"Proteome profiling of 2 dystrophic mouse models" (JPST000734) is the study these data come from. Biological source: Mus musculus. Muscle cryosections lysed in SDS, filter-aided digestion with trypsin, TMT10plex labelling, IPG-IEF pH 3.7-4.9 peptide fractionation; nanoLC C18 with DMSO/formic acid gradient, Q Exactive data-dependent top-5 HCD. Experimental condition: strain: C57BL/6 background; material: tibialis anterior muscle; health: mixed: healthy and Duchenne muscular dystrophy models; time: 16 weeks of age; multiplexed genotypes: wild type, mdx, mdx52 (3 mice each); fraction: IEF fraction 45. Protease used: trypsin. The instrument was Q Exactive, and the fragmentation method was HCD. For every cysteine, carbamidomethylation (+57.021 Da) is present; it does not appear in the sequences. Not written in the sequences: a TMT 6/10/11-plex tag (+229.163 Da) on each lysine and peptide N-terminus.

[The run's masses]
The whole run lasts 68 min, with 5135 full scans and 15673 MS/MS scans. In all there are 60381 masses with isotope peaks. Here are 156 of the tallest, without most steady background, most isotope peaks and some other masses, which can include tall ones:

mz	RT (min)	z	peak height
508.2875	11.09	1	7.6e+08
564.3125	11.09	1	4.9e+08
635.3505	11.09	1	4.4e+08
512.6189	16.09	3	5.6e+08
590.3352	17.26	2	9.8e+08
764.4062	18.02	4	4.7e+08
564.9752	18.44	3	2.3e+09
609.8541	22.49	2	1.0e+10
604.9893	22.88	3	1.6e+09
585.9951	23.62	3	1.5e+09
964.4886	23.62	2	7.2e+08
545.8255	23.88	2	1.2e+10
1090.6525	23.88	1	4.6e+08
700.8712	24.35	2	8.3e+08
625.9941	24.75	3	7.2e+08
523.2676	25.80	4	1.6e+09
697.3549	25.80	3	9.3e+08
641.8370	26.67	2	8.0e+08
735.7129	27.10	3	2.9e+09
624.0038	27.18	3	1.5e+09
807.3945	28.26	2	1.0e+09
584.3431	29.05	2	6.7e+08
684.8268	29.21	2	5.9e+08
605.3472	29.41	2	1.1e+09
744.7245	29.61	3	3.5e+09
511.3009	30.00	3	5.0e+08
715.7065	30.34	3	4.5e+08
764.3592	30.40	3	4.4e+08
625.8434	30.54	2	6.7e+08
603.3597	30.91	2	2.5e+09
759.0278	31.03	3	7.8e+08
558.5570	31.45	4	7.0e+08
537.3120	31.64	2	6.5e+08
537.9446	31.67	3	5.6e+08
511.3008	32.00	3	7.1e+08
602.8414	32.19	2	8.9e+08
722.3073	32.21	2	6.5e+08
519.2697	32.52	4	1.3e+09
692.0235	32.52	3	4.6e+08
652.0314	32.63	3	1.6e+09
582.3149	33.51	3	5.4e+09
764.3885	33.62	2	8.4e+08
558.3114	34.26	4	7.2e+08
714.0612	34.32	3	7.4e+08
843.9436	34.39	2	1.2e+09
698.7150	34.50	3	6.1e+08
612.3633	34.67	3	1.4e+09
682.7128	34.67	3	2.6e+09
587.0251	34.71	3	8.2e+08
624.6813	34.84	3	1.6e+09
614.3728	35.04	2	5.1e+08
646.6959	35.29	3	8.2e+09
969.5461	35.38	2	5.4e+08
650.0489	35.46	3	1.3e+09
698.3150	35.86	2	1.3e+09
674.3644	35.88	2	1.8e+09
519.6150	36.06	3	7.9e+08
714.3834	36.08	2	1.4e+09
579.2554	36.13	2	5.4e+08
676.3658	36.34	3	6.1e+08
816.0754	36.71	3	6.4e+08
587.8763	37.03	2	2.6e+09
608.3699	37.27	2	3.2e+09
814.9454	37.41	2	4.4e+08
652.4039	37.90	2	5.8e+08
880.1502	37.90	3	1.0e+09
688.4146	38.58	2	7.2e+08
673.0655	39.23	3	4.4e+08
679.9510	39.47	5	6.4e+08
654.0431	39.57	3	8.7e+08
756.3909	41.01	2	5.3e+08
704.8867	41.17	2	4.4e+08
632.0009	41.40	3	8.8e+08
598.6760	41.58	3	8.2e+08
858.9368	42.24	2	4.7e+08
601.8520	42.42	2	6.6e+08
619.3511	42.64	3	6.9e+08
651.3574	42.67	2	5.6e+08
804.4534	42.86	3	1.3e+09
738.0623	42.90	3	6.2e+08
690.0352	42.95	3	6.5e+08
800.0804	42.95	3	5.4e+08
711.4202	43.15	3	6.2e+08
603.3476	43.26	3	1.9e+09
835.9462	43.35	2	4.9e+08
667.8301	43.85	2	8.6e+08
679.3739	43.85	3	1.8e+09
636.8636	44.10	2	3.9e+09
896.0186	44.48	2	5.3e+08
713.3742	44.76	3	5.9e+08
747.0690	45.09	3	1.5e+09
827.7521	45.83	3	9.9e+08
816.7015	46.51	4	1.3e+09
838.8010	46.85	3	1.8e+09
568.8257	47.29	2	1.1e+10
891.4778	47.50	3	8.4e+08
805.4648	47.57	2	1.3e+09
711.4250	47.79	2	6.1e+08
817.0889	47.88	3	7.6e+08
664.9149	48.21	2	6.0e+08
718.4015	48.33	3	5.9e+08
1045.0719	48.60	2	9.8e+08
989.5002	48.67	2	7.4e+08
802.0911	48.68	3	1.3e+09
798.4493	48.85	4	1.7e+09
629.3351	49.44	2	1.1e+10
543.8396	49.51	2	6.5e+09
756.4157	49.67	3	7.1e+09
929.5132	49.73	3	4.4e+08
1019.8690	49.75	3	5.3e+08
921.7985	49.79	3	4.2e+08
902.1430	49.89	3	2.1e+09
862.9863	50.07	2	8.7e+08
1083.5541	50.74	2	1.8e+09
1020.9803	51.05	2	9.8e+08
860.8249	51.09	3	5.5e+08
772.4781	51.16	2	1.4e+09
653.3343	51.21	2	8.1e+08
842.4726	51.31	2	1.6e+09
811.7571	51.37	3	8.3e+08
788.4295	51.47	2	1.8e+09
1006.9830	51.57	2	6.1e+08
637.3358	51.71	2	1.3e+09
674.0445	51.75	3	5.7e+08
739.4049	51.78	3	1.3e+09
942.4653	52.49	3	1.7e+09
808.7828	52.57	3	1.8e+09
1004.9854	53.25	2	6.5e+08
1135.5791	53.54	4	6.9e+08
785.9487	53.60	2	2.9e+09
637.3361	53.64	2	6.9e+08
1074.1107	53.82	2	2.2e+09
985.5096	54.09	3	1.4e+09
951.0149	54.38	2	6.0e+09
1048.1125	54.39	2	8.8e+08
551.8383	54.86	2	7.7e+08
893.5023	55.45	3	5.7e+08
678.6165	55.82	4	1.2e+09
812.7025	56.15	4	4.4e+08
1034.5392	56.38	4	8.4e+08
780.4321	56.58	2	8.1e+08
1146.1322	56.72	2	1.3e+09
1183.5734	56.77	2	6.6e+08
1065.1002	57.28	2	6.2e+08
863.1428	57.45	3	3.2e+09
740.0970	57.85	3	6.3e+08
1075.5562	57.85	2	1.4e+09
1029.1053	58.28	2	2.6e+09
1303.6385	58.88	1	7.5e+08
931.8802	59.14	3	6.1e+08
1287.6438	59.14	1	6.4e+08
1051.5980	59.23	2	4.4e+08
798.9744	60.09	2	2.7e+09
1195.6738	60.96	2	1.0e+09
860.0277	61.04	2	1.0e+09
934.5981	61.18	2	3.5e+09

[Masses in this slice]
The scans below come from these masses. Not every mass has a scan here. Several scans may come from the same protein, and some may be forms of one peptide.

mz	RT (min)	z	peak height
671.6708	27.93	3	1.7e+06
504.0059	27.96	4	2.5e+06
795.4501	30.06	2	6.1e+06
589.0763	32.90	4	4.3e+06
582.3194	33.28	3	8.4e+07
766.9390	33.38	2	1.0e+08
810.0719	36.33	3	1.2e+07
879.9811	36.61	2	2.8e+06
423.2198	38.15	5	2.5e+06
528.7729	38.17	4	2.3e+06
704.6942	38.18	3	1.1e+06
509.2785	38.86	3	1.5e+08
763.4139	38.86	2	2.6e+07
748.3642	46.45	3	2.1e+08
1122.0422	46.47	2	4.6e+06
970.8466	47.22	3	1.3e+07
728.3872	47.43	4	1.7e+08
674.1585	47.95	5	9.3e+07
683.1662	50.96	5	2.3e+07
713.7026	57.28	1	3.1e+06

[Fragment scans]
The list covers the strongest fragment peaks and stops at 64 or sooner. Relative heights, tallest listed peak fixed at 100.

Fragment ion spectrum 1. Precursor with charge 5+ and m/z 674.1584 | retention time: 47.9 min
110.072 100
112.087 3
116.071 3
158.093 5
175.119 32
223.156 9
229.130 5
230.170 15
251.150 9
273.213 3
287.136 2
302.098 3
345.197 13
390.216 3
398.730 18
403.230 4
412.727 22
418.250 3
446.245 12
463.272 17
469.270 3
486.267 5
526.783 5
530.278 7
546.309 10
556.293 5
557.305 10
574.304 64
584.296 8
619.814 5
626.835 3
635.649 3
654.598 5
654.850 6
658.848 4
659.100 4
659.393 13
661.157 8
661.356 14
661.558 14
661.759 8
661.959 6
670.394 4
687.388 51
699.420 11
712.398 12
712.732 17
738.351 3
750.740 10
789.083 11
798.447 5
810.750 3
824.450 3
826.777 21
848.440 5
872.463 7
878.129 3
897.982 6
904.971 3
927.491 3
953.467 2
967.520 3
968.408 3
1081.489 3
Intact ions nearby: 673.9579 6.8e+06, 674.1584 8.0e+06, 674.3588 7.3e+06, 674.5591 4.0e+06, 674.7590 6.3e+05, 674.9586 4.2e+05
Identified fragments:
175.12 → y1 +R
403.23 → y3 +VE
810.75 → y19^3
848.44 → y20^3 +L
345.20 → b1 +D
446.25 → b2 +T
574.30 → b3 +Q
687.39 → b4 +L
824.45 → b5 +H
412.73 → b5^2
469.27 → b6^2 +L
526.78 → b7^2 +D
584.30 → b8^2 +D
619.81 → b9^2 +A
953.47 → b15^2
158.09 → y1-NH3
287.14 → y2-NH3
486.27 → y4-CH4SO
557.31 → y5-CH4SO
670.39 → y6-CH4SO
798.45 → y7-CH4SO
927.49 → y8-CH4SO
556.29 → b3-H2O
418.25 → a2
546.31 → a3
659.39 → a4
661.36 → prec-CH4SO^5
223.16 → int(LH-CO)
251.15 → int(LH)
302.10 → int(DDA)
110.07 → immonium H
112.09 → immonium R-NH3
230.17 → intact tag
661.56 → prec-CH4SO^5+i
661.76 → prec-CH4SO^5+2i
661.96 → prec-CH4SO^5+3i
Best candidate: DTQLHLDDALRGQ[-17.0265]DDLKEQLAM[+15.9949]VER, probability 0.25 / DTQLHLDDALRGQDDLKEQ[-17.0265]LAM[+15.9949]VER, probability 0.10 / other, probability 0.65
From: Myosin-4 (Myh4, Q5SX39), if the peptide is right

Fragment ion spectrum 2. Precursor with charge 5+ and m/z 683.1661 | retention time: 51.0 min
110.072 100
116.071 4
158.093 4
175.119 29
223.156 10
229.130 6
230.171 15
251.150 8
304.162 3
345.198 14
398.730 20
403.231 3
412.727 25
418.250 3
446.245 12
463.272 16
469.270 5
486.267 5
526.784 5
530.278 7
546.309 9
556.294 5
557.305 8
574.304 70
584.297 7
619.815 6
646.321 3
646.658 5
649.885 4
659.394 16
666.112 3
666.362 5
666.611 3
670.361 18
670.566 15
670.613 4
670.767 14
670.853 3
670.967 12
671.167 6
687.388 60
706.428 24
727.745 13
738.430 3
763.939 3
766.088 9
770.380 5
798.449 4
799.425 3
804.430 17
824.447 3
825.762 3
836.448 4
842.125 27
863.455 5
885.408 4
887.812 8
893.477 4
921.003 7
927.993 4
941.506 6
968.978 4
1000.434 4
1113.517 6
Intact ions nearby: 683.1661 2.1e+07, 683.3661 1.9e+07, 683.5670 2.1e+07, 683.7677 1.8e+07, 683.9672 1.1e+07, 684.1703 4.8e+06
Identified fragments:
175.12 → y1 +R
304.16 → y2 +E
403.23 → y3 +V
738.43 → y10^2
825.76 → y19^3
863.46 → y20^3 +L
345.20 → b1 +D
446.25 → b2 +T
574.30 → b3 +Q
687.39 → b4 +L
824.45 → b5 +H
412.73 → b5^2
469.27 → b6^2 +L
526.78 → b7^2 +D
584.30 → b8^2 +D
619.82 → b9^2 +A
968.98 → b15^2
646.32 → b15^3
893.48 → b19^3
158.09 → y1-NH3
486.27 → y4-CH4SO
557.31 → y5-CH4SO
798.45 → y7-CH4SO
941.51 → y8-CH4SO
706.43 → y10-CH4SO^2
556.29 → b3-H2O
670.36 → b4-NH3
418.25 → a2
546.31 → a3
659.39 → a4
223.16 → int(LH-CO)
251.15 → int(LH)
110.07 → immonium H
230.17 → intact tag
646.66 → b15^3+i
Best candidate: DTQLHLDDALRGQD[+14.0157]DLKE[+14.0157]QLAM[+15.9949]VER, probability 0.30 / DTQLHLDDALRGQDD[+14.0157]LKE[+14.0157]QLAM[+15.9949]VER, probability 0.30 / DTQLHLDDALR[+14.0157]GQDDLKE[+14.0157]QLAM[+15.9949]VER, probability 0.20 / other, probability 0.20
From: Myosin-4 (Myh4, Q5SX39)

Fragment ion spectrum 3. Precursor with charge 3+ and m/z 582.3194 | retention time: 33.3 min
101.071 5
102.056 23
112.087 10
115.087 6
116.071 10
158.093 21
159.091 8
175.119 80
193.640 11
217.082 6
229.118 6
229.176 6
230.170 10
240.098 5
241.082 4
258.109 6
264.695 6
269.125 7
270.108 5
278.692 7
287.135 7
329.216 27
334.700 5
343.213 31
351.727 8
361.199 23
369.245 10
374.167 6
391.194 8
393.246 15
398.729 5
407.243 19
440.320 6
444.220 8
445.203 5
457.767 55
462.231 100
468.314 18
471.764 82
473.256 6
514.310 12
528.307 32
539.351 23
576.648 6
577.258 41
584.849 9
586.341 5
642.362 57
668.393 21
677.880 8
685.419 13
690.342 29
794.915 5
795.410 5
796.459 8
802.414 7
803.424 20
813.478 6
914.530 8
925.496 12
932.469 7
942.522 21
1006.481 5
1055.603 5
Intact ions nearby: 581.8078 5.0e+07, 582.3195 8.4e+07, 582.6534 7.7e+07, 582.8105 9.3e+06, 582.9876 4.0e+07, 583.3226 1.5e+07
Identified fragments:
175.12 → y1 +R
391.19 → y3 +SE
462.23 → y4 +A
577.26 → y5 +D
690.34 → y6 +L
803.42 → y7 +L
932.47 → y8 +E
193.64 → b1^2 +R
278.69 → b3^2 +VA
685.42 → b4 +E
343.21 → b4^2
813.48 → b5 +Q
407.24 → b5^2
942.52 → b6 +E
471.76 → b6^2
1055.60 → b7 +L
528.31 → b7^2
584.85 → b8^2 +L
642.36 → b9^2 +D
677.88 → b10^2 +A
158.09 → y1-NH3
287.14 → y2-NH3
374.17 → y3-NH3
444.22 → y4-H2O
445.20 → y4-NH3
468.31 → b2-NH3
539.35 → b3-NH3
668.39 → b4-NH3
334.70 → b4-NH3^2
796.46 → b5-NH3
398.73 → b5-NH3^2
925.50 → b6-NH3
914.53 → a6
576.65 → prec-NH3^3
217.08 → int(SE)
229.12 → int(LD)
240.10 → int(EQ-H2O)
258.11 → int(EQ)
101.07 → immonium Q
102.06 → immonium E
112.09 → immonium R-NH3
230.17 → intact tag
Best candidate: RVAEQELLDASER, probability 0.99
From: Myosin-4 (Myh4, Q5SX39)

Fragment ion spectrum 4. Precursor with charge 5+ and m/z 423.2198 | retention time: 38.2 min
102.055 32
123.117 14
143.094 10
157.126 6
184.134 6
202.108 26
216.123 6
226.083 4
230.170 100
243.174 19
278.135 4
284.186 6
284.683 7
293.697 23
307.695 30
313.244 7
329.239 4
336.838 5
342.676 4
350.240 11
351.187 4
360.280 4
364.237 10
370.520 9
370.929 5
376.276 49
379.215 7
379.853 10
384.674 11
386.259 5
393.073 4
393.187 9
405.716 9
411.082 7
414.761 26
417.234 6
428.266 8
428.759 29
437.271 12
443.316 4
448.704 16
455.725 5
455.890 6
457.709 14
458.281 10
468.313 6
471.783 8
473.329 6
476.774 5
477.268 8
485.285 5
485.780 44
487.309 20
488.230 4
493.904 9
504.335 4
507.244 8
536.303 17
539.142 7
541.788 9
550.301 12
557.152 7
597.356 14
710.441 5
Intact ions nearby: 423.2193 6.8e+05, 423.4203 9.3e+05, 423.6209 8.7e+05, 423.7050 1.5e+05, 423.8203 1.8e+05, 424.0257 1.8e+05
Identified fragments:
376.28 → y1 +K
504.34 → y2 +Q
393.19 → y4^2 +NE[+37.9469]
457.71 → y5^2 +E
507.24 → y6^2 +V
329.24 → b1 +V
243.17 → b2^2 +R
307.70 → b3^2 +E
364.24 → b4^2 +L
428.76 → b5^2 +E
485.78 → b6^2 +N
550.30 → b7^2 +E
487.31 → y2-NH3
384.67 → y4-NH3^2
448.70 → y5-H2O^2
468.31 → b2-NH3
597.36 → b3-NH3
710.44 → b4-NH3
476.77 → b6-H2O^2
477.27 → b6-NH3^2
541.79 → b7-NH3^2
393.07 → int(ENE[+37.9469]-H2O)
411.08 → int(ENE[+37.9469])
539.14 → int(ENE[+37.9469]Q)
102.06 → immonium E
230.17 → intact tag
Best candidate: VRELENEVENEQK plus a calcium ion in place of two protons (+37.947 Da), site not determined, probability 0.90
From: Myosin-4 (Myh4, Q5SX39)

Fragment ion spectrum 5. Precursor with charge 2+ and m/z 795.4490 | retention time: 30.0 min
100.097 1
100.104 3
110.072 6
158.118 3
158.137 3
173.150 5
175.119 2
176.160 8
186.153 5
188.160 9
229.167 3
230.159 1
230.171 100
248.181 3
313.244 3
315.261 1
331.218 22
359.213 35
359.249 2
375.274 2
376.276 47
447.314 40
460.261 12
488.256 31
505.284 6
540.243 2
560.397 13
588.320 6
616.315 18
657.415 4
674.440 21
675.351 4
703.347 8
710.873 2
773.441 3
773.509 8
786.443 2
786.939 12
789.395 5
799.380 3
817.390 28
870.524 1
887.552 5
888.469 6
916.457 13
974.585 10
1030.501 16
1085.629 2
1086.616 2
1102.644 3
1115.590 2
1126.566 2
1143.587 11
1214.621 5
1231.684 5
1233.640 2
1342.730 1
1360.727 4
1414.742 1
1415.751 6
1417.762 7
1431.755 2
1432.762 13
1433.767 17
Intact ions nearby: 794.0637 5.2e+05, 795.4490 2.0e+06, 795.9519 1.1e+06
Identified fragments:
376.28 → y1 +K
447.31 → y2 +A
560.40 → y3 +L
674.44 → y4 +N
773.51 → y5 +V
887.55 → y6 +N
974.59 → y7 +S
1102.64 → y8 +Q
1231.68 → y9 +E
359.21 → b1 +E
488.26 → b2 +E
616.32 → b3 +Q
703.35 → b4 +S
817.39 → b5 +N
916.46 → b6 +V
1030.50 → b7 +N
1143.59 → b8 +L
1214.62 → b9 +A
359.25 → y1-NH3
657.42 → y4-NH3
870.52 → y6-NH3
799.38 → b5-H2O
1126.57 → b8-NH3
331.22 → a1
460.26 → a2
588.32 → a3
675.35 → a4
789.40 → a5
888.47 → a6
1115.59 → a8
786.44 → prec-H2O^2
786.94 → prec-NH3^2
230.17 → intact tag
Best candidate: EEQSNVNLAK, probability 0.99
From: Myosin-4 (Myh4, Q5SX39) (or a close relative)

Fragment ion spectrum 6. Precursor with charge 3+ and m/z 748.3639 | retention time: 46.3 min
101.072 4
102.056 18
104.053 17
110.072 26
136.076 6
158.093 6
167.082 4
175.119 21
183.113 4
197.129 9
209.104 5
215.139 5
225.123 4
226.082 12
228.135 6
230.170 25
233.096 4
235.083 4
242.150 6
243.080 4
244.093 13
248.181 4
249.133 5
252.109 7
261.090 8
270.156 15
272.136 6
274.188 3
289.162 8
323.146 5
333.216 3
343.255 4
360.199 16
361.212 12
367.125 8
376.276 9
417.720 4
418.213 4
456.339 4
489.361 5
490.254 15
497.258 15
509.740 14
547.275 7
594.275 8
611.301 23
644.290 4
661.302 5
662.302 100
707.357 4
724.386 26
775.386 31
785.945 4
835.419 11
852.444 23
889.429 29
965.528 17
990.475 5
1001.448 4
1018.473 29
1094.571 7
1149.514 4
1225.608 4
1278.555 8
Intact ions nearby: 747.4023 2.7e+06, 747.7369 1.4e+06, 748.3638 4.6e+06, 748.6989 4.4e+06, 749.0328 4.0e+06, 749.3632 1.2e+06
Identified fragments:
175.12 → y1 +R
289.16 → y2 +N
360.20 → y3 +A
497.26 → y4 +H
249.13 → y4^2
611.30 → y5 +N
724.39 → y6 +L
852.44 → y7 +Q
965.53 → y8 +I
1094.57 → y9 +E
1225.61 → y10 +M
361.21 → b1 +M
490.25 → b2 +E
547.28 → b3 +G
662.30 → b4 +D
775.39 → b5 +L
889.43 → b6 +N
1018.47 → b7 +E
1149.51 → b8 +M
1278.56 → b9 +E
158.09 → y1-NH3
272.14 → y2-NH3
594.28 → y5-NH3
707.36 → y6-NH3
835.42 → y7-NH3
418.21 → y7-NH3^2
644.29 → b4-H2O
1001.45 → b7-NH3
333.22 → a1
990.48 → a7
209.10 → int(HA)
226.08 → int(NE-H2O)
228.14 → int(LN)
233.10 → int(EM-CO)
242.15 → int(IQ)
243.08 → int(EM-H2O)
244.09 → int(NE)
252.11 → int(NH)
261.09 → int(EM)
323.15 → int(NHA)
101.07 → immonium Q
102.06 → immonium E
104.05 → immonium M
110.07 → immonium H
230.17 → intact tag
Best candidate: MEGDLNEMEIQLNHANR, probability 0.99
From: Myosin-4 (Myh4, Q5SX39) (or a close relative)

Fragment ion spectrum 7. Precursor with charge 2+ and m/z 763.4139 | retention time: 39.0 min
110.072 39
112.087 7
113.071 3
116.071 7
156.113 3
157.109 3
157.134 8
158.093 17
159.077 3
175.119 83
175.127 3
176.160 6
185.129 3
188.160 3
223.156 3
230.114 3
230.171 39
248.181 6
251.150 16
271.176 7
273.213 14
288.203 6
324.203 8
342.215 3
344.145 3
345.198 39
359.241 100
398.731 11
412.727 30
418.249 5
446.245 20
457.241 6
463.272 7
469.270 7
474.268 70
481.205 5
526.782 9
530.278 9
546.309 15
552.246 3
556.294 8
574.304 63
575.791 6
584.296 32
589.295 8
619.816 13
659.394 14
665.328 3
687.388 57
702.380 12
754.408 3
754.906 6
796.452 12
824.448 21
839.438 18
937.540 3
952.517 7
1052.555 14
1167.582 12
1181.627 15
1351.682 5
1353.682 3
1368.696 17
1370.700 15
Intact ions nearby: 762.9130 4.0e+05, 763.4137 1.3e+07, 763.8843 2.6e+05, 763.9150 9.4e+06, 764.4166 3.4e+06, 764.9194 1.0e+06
Identified fragments:
175.12 → y1 +R
288.20 → y2 +L
359.24 → y3 +A
474.27 → y4 +D
589.30 → y5 +D
702.38 → y6 +L
839.44 → y7 +H
952.52 → y8 +L
1181.63 → y10 +TQ
345.20 → b1 +D
446.25 → b2 +T
574.30 → b3 +Q
687.39 → b4 +L
824.45 → b5 +H
412.73 → b5^2
937.54 → b6 +L
469.27 → b6^2
1052.56 → b7 +D
526.78 → b7^2
1167.58 → b8 +D
584.30 → b8^2
619.82 → b9^2 +A
157.11 → y1-H2O
158.09 → y1-NH3
271.18 → y2-NH3
342.22 → y3-NH3
457.24 → y4-NH3
556.29 → b3-H2O
418.25 → a2
546.31 → a3
659.39 → a4
796.45 → a5
754.41 → prec-H2O^2
754.91 → prec-NH3^2
157.13 → int(AL-CO)
185.13 → int(AL)
223.16 → int(LH-CO)
230.11 → int(TQ)
251.15 → int(LH)
344.15 → int(LDD)
481.21 → int(HLDD)
110.07 → immonium H
112.09 → immonium R-NH3
230.17 → intact tag
Best candidate: DTQLHLDDALR, probability 0.99
From: Myosin-4 (Myh4, Q5SX39) (or a close relative)

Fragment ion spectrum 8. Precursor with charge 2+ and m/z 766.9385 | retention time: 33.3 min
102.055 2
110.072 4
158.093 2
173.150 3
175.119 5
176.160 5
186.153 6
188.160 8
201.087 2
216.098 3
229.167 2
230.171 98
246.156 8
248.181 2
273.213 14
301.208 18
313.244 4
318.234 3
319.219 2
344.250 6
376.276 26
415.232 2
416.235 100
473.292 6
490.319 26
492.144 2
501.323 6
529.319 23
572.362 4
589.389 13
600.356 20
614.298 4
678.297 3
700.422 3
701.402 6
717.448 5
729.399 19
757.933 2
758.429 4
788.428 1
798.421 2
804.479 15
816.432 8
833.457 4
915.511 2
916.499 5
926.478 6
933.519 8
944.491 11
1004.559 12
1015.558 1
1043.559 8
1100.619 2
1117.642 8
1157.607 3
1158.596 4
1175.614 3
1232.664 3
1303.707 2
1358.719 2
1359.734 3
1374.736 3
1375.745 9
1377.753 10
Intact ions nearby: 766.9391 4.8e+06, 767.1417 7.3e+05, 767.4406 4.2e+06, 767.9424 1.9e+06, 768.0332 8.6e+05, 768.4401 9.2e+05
Identified fragments:
376.28 → y1 +K
490.32 → y2 +N
589.39 → y3 +V
717.45 → y4 +Q
804.48 → y5 +S
933.52 → y6 +E
1004.56 → y7 +A
1117.64 → y8 +I
1232.66 → y9 +D
301.21 → b1 +A
416.24 → b2 +D
529.32 → b3 +I
600.36 → b4 +A
729.40 → b5 +E
816.43 → b6 +S
944.49 → b7 +Q
1043.56 → b8 +V
1157.61 → b9 +N
473.29 → y2-NH3
572.36 → y3-NH3
700.42 → y4-NH3
915.51 → y6-H2O
916.50 → y6-NH3
1100.62 → y8-NH3
798.42 → b6-H2O
926.48 → b7-H2O
273.21 → a1
501.32 → a3
701.40 → a5
1015.56 → a8
757.93 → prec-H2O^2
758.43 → prec-NH3^2
201.09 → int(AE)
216.10 → int(SQ)
102.06 → immonium E
230.17 → intact tag
Best candidate: ADIAESQVNK, probability 0.99
From: Myosin-4 (Myh4, Q5SX39) (or a close relative)

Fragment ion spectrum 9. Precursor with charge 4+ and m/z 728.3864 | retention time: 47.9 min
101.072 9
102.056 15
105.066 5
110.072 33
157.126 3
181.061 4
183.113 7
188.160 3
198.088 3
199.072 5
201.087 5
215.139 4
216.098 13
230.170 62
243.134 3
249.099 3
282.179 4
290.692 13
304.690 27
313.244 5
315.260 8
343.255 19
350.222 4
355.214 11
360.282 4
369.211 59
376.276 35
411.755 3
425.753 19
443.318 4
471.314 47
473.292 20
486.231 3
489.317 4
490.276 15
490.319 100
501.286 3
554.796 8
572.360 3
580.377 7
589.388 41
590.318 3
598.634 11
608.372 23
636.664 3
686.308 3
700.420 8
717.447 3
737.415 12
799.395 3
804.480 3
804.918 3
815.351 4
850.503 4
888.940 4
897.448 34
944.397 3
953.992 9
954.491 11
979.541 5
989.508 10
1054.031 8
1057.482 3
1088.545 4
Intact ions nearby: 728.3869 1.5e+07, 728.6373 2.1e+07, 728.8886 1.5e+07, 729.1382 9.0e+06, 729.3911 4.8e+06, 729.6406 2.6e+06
Identified fragments:
376.28 → y1 +K
490.32 → y2 +N
589.39 → y3 +V
717.45 → y4 +Q
804.48 → y5 +S
343.26 → b1 +I
471.31 → b2 +Q
608.37 → b3 +H
304.69 → b3^2
737.42 → b4 +E
369.21 → b4^2
850.50 → b5 +L
425.75 → b5^2
979.54 → b6 +E
490.28 → b6^2
554.80 → b7^2 +E
590.32 → b8^2 +A
897.45 → b13^2
598.63 → b13^3
953.99 → b14^2 +I
989.51 → b15^2 +A
1054.03 → b16^2 +E
473.29 → y2-NH3
572.36 → y3-NH3
700.42 → y4-NH3
888.94 → b13-NH3^2
1088.55 → b17-H2O^2
315.26 → a1
443.32 → a2
580.38 → a3
198.09 → int(SQ-H2O)
201.09 → int(EA)
215.14 → int(EL-CO)
216.10 → int(SQ)
243.13 → int(EL)
486.23 → int(E[+14.0157]RAD)
101.07 → immonium Q
102.06 → immonium E
110.07 → immonium H
230.17 → intact tag
954.49 → b14^2+i
Best candidate: IQHELEEAEE[+14.0157]RADIAESQVNK, probability 0.25 / LQHELEEAEE[+14.0157]RADIAESQVNK, probability 0.25 / IQHELEEAE[+14.0157]ERADIAESQVNK, probability 0.25 / other, probability 0.25
From: Myosin-4 (Myh4, Q5SX39) (or a close relative), if the peptide is right

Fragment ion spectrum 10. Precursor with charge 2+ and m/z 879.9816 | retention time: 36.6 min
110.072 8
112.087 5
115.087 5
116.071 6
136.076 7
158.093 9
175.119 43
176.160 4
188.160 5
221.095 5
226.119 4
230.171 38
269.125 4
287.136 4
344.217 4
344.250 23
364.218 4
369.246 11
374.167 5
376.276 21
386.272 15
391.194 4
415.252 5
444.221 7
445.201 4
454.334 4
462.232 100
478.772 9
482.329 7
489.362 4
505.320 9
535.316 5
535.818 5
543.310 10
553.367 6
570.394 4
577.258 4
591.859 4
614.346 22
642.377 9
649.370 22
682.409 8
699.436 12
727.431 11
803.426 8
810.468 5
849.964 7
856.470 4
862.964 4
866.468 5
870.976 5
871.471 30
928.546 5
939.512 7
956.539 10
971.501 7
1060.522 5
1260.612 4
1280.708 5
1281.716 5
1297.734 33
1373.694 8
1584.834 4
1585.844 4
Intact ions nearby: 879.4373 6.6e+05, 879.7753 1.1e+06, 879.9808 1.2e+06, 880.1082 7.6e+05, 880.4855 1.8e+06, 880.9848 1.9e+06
Identified fragments: nothing assigned
Best candidate: not identified

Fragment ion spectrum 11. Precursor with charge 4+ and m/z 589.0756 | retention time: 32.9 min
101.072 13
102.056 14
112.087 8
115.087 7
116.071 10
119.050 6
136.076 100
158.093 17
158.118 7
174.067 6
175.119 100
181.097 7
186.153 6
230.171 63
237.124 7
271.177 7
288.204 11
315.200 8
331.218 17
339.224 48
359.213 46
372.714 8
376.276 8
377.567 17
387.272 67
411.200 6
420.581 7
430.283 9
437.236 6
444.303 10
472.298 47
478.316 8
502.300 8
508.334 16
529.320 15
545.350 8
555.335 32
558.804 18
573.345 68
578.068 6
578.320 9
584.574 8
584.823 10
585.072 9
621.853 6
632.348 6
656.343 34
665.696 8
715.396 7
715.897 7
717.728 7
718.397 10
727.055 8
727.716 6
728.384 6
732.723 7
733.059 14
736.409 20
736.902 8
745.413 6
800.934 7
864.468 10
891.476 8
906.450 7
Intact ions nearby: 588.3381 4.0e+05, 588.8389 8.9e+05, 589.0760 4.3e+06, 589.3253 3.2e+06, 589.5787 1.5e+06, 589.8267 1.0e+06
Identified fragments:
175.12 → y1 +R
288.20 → y2 +L
387.27 → y3 +V
502.30 → y4 +N[+0.9840]
430.28 → y5^2 +K
508.33 → y6^2 +R
339.22 → y6^3
377.57 → y7^3 +D
420.58 → y8^3 +E
745.41 → y10^2 +TE
665.70 → y14^3
359.21 → b1 +E
472.30 → b2 +L
573.35 → b3 +T
736.41 → b4 +Y
864.47 → b5 +Q
656.34 → b12^3
727.06 → b14^3 +VL
158.09 → y1-NH3
271.18 → y2-NH3
621.85 → y8-NH3^2
736.90 → y10-NH3^2
800.93 → y11-NH3^2
555.34 → b3-H2O
718.40 → b4-H2O
331.22 → a1
444.30 → a2
545.35 → a3
584.57 → prec-H2O^4
584.82 → prec-NH3^4
101.07 → immonium Q
102.06 → immonium E
112.09 → immonium R-NH3
136.08 → immonium Y
230.17 → intact tag
585.07 → prec-NH3^4+i
Best candidate: ELTYQTEEDRKN[+0.9840]VLR, probability 0.99
From: Myosin-4 (Myh4, Q5SX39) (or a close relative)

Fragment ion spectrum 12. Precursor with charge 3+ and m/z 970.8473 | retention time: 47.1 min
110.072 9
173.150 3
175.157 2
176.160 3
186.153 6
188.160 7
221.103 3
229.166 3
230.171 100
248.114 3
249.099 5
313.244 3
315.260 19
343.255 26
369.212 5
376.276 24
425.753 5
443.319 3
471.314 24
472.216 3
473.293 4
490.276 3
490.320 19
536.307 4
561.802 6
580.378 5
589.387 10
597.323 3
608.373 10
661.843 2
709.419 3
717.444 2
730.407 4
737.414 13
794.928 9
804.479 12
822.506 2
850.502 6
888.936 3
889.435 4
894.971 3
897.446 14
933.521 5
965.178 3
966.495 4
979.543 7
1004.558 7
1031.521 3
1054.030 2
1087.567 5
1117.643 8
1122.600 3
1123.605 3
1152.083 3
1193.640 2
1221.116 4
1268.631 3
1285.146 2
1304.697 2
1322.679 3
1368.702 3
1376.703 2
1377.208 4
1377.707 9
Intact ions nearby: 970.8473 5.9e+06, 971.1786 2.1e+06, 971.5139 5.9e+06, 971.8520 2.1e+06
Identified fragments:
376.28 → y1 +K
490.32 → y2 +N
589.39 → y3 +V
717.44 → y4 +Q
804.48 → y5 +S
933.52 → y6 +E
1004.56 → y7 +A
1117.64 → y8 +I
730.41 → y11^2 +RAD
794.93 → y12^2 +E
894.97 → y14^2 +AE
966.50 → y15^2 +E[+14.0157]
1087.57 → y17^2 +LE
1152.08 → y18^2 +E
343.26 → b1 +I
471.31 → b2 +Q
608.37 → b3 +H
737.41 → b4 +E
369.21 → b4^2
850.50 → b5 +L
425.75 → b5^2
979.54 → b6 +E
490.28 → b6^2
1122.60 → b7 +E[+14.0157]
561.80 → b7^2
1193.64 → b8 +A
597.32 → b8^2
1322.68 → b9 +E
661.84 → b9^2
897.45 → b13^2
1054.03 → b16^2 +IAE
473.29 → y2-NH3
888.94 → b13-NH3^2
315.26 → a1
443.32 → a2
580.38 → a3
709.42 → a4
822.51 → a5
965.18 → prec-NH3^3
472.22 → int(ERAD)
110.07 → immonium H
230.17 → intact tag
889.44 → b13-NH3^2+i
1123.61 → b7+i
Best candidate: IQHELEE[+14.0157]AEERADIAESQVNK, probability 0.45 / LQHELEE[+14.0157]AEERADIAESQVNK, probability 0.45
From: Myosin-4 (Myh4, Q5SX39) (or a close relative)

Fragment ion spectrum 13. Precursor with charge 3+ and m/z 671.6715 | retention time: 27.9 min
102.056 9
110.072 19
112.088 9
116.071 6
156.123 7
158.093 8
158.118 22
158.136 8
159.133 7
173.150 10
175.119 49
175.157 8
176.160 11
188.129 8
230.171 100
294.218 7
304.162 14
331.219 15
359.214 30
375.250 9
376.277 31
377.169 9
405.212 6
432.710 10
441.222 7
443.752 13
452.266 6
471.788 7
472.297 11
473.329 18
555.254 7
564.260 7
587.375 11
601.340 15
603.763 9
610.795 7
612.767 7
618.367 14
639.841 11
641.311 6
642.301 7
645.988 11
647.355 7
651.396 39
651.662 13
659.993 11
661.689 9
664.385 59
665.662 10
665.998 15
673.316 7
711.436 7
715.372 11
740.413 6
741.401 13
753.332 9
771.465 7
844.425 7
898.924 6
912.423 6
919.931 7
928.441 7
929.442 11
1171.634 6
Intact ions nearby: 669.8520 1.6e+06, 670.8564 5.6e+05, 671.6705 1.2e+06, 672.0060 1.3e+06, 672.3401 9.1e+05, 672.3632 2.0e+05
Identified fragments:
175.12 → y1 +R
452.27 → y5^2
359.21 → b1 +E
472.30 → b2 +L
601.34 → b3 +E
844.43 → b5 +NE
158.09 → y1-NH3
771.47 → y4-H2O
443.75 → y5-NH3^2
331.22 → a1
665.66 → prec-H2O^3
666.00 → prec-NH3^3
102.06 → immonium E
112.09 → immonium R-NH3
230.17 → intact tag
Best candidate: ELENEVENEQKR with a calcium ion in place of two protons (+37.947 Da); the site is not settled, probability 0.90
From: Myosin-4 (Myh4, Q5SX39)

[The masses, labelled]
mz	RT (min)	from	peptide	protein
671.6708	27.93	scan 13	ELENEVENEQKR with a calcium ion in place of two protons (+37.947 Da); the site is not settled	Myh4
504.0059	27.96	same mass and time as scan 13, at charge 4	ELENEVENEQKR, carrying a calcium ion in place of two protons (+37.947 Da) at an undetermined site	Myh4
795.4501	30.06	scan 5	EEQSNVNLAK	Myh4 (or a close relative)
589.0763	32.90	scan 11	ELTYQTEEDRKN[+0.9840]VLR	Myh4 (or a close relative)
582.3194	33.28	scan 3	RVAEQELLDASER	Myh4
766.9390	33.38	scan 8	ADIAESQVNK	Myh4 (or a close relative)
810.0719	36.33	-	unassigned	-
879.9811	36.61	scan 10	unassigned	-
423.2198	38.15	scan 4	VRELENEVENEQK, carrying a calcium ion in place of two protons (+37.947 Da) at an undetermined site	Myh4
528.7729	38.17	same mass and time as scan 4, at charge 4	VRELENEVENEQK, carrying a calcium ion in place of two protons (+37.947 Da) at an undetermined site	Myh4
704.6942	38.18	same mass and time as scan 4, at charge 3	VRELENEVENEQK with a calcium ion in place of two protons (+37.947 Da); the site is not settled	Myh4
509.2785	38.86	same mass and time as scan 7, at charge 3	DTQLHLDDALR	Myh4 (or a close relative)
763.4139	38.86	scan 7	DTQLHLDDALR	Myh4 (or a close relative)
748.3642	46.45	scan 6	MEGDLNEMEIQLNHANR	Myh4 (or a close relative)
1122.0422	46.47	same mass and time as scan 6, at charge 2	MEGDLNEMEIQLNHANR	Myh4 (or a close relative)
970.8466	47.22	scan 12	IQHELEE[+14.0157]AEERADIAESQVNK (I or L uncertain)	Myh4 (or a close relative)
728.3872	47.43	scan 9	IQHELEEAEE[+14.0157]RADIAESQVNK (only a guess)	Myh4 (or a close relative), if the peptide is right
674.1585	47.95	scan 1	DTQLHLDDALRGQ[-17.0265]DDLKEQLAM[+15.9949]VER (only a guess)	Myh4, if the peptide is right
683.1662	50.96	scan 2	DTQLHLDDALRGQD[+14.0157]DLKE[+14.0157]QLAM[+15.9949]VER (site uncertain)	Myh4
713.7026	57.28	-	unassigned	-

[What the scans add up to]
- Scans 2, 3, 4, 5, 6, 7, 8, 11, 12 and 13: 10 peptides of Myosin-4 (Myh4, Q5SX39). These scans cover residues 1622-1638, 1656-1680, 1704-1716, 1823-1836, 1853-1867, 1890-1899 and 1903-1923 of its 1939 residues. 6 of the peptides could also come from a close relative. Scans 1 and 9 may belong here too.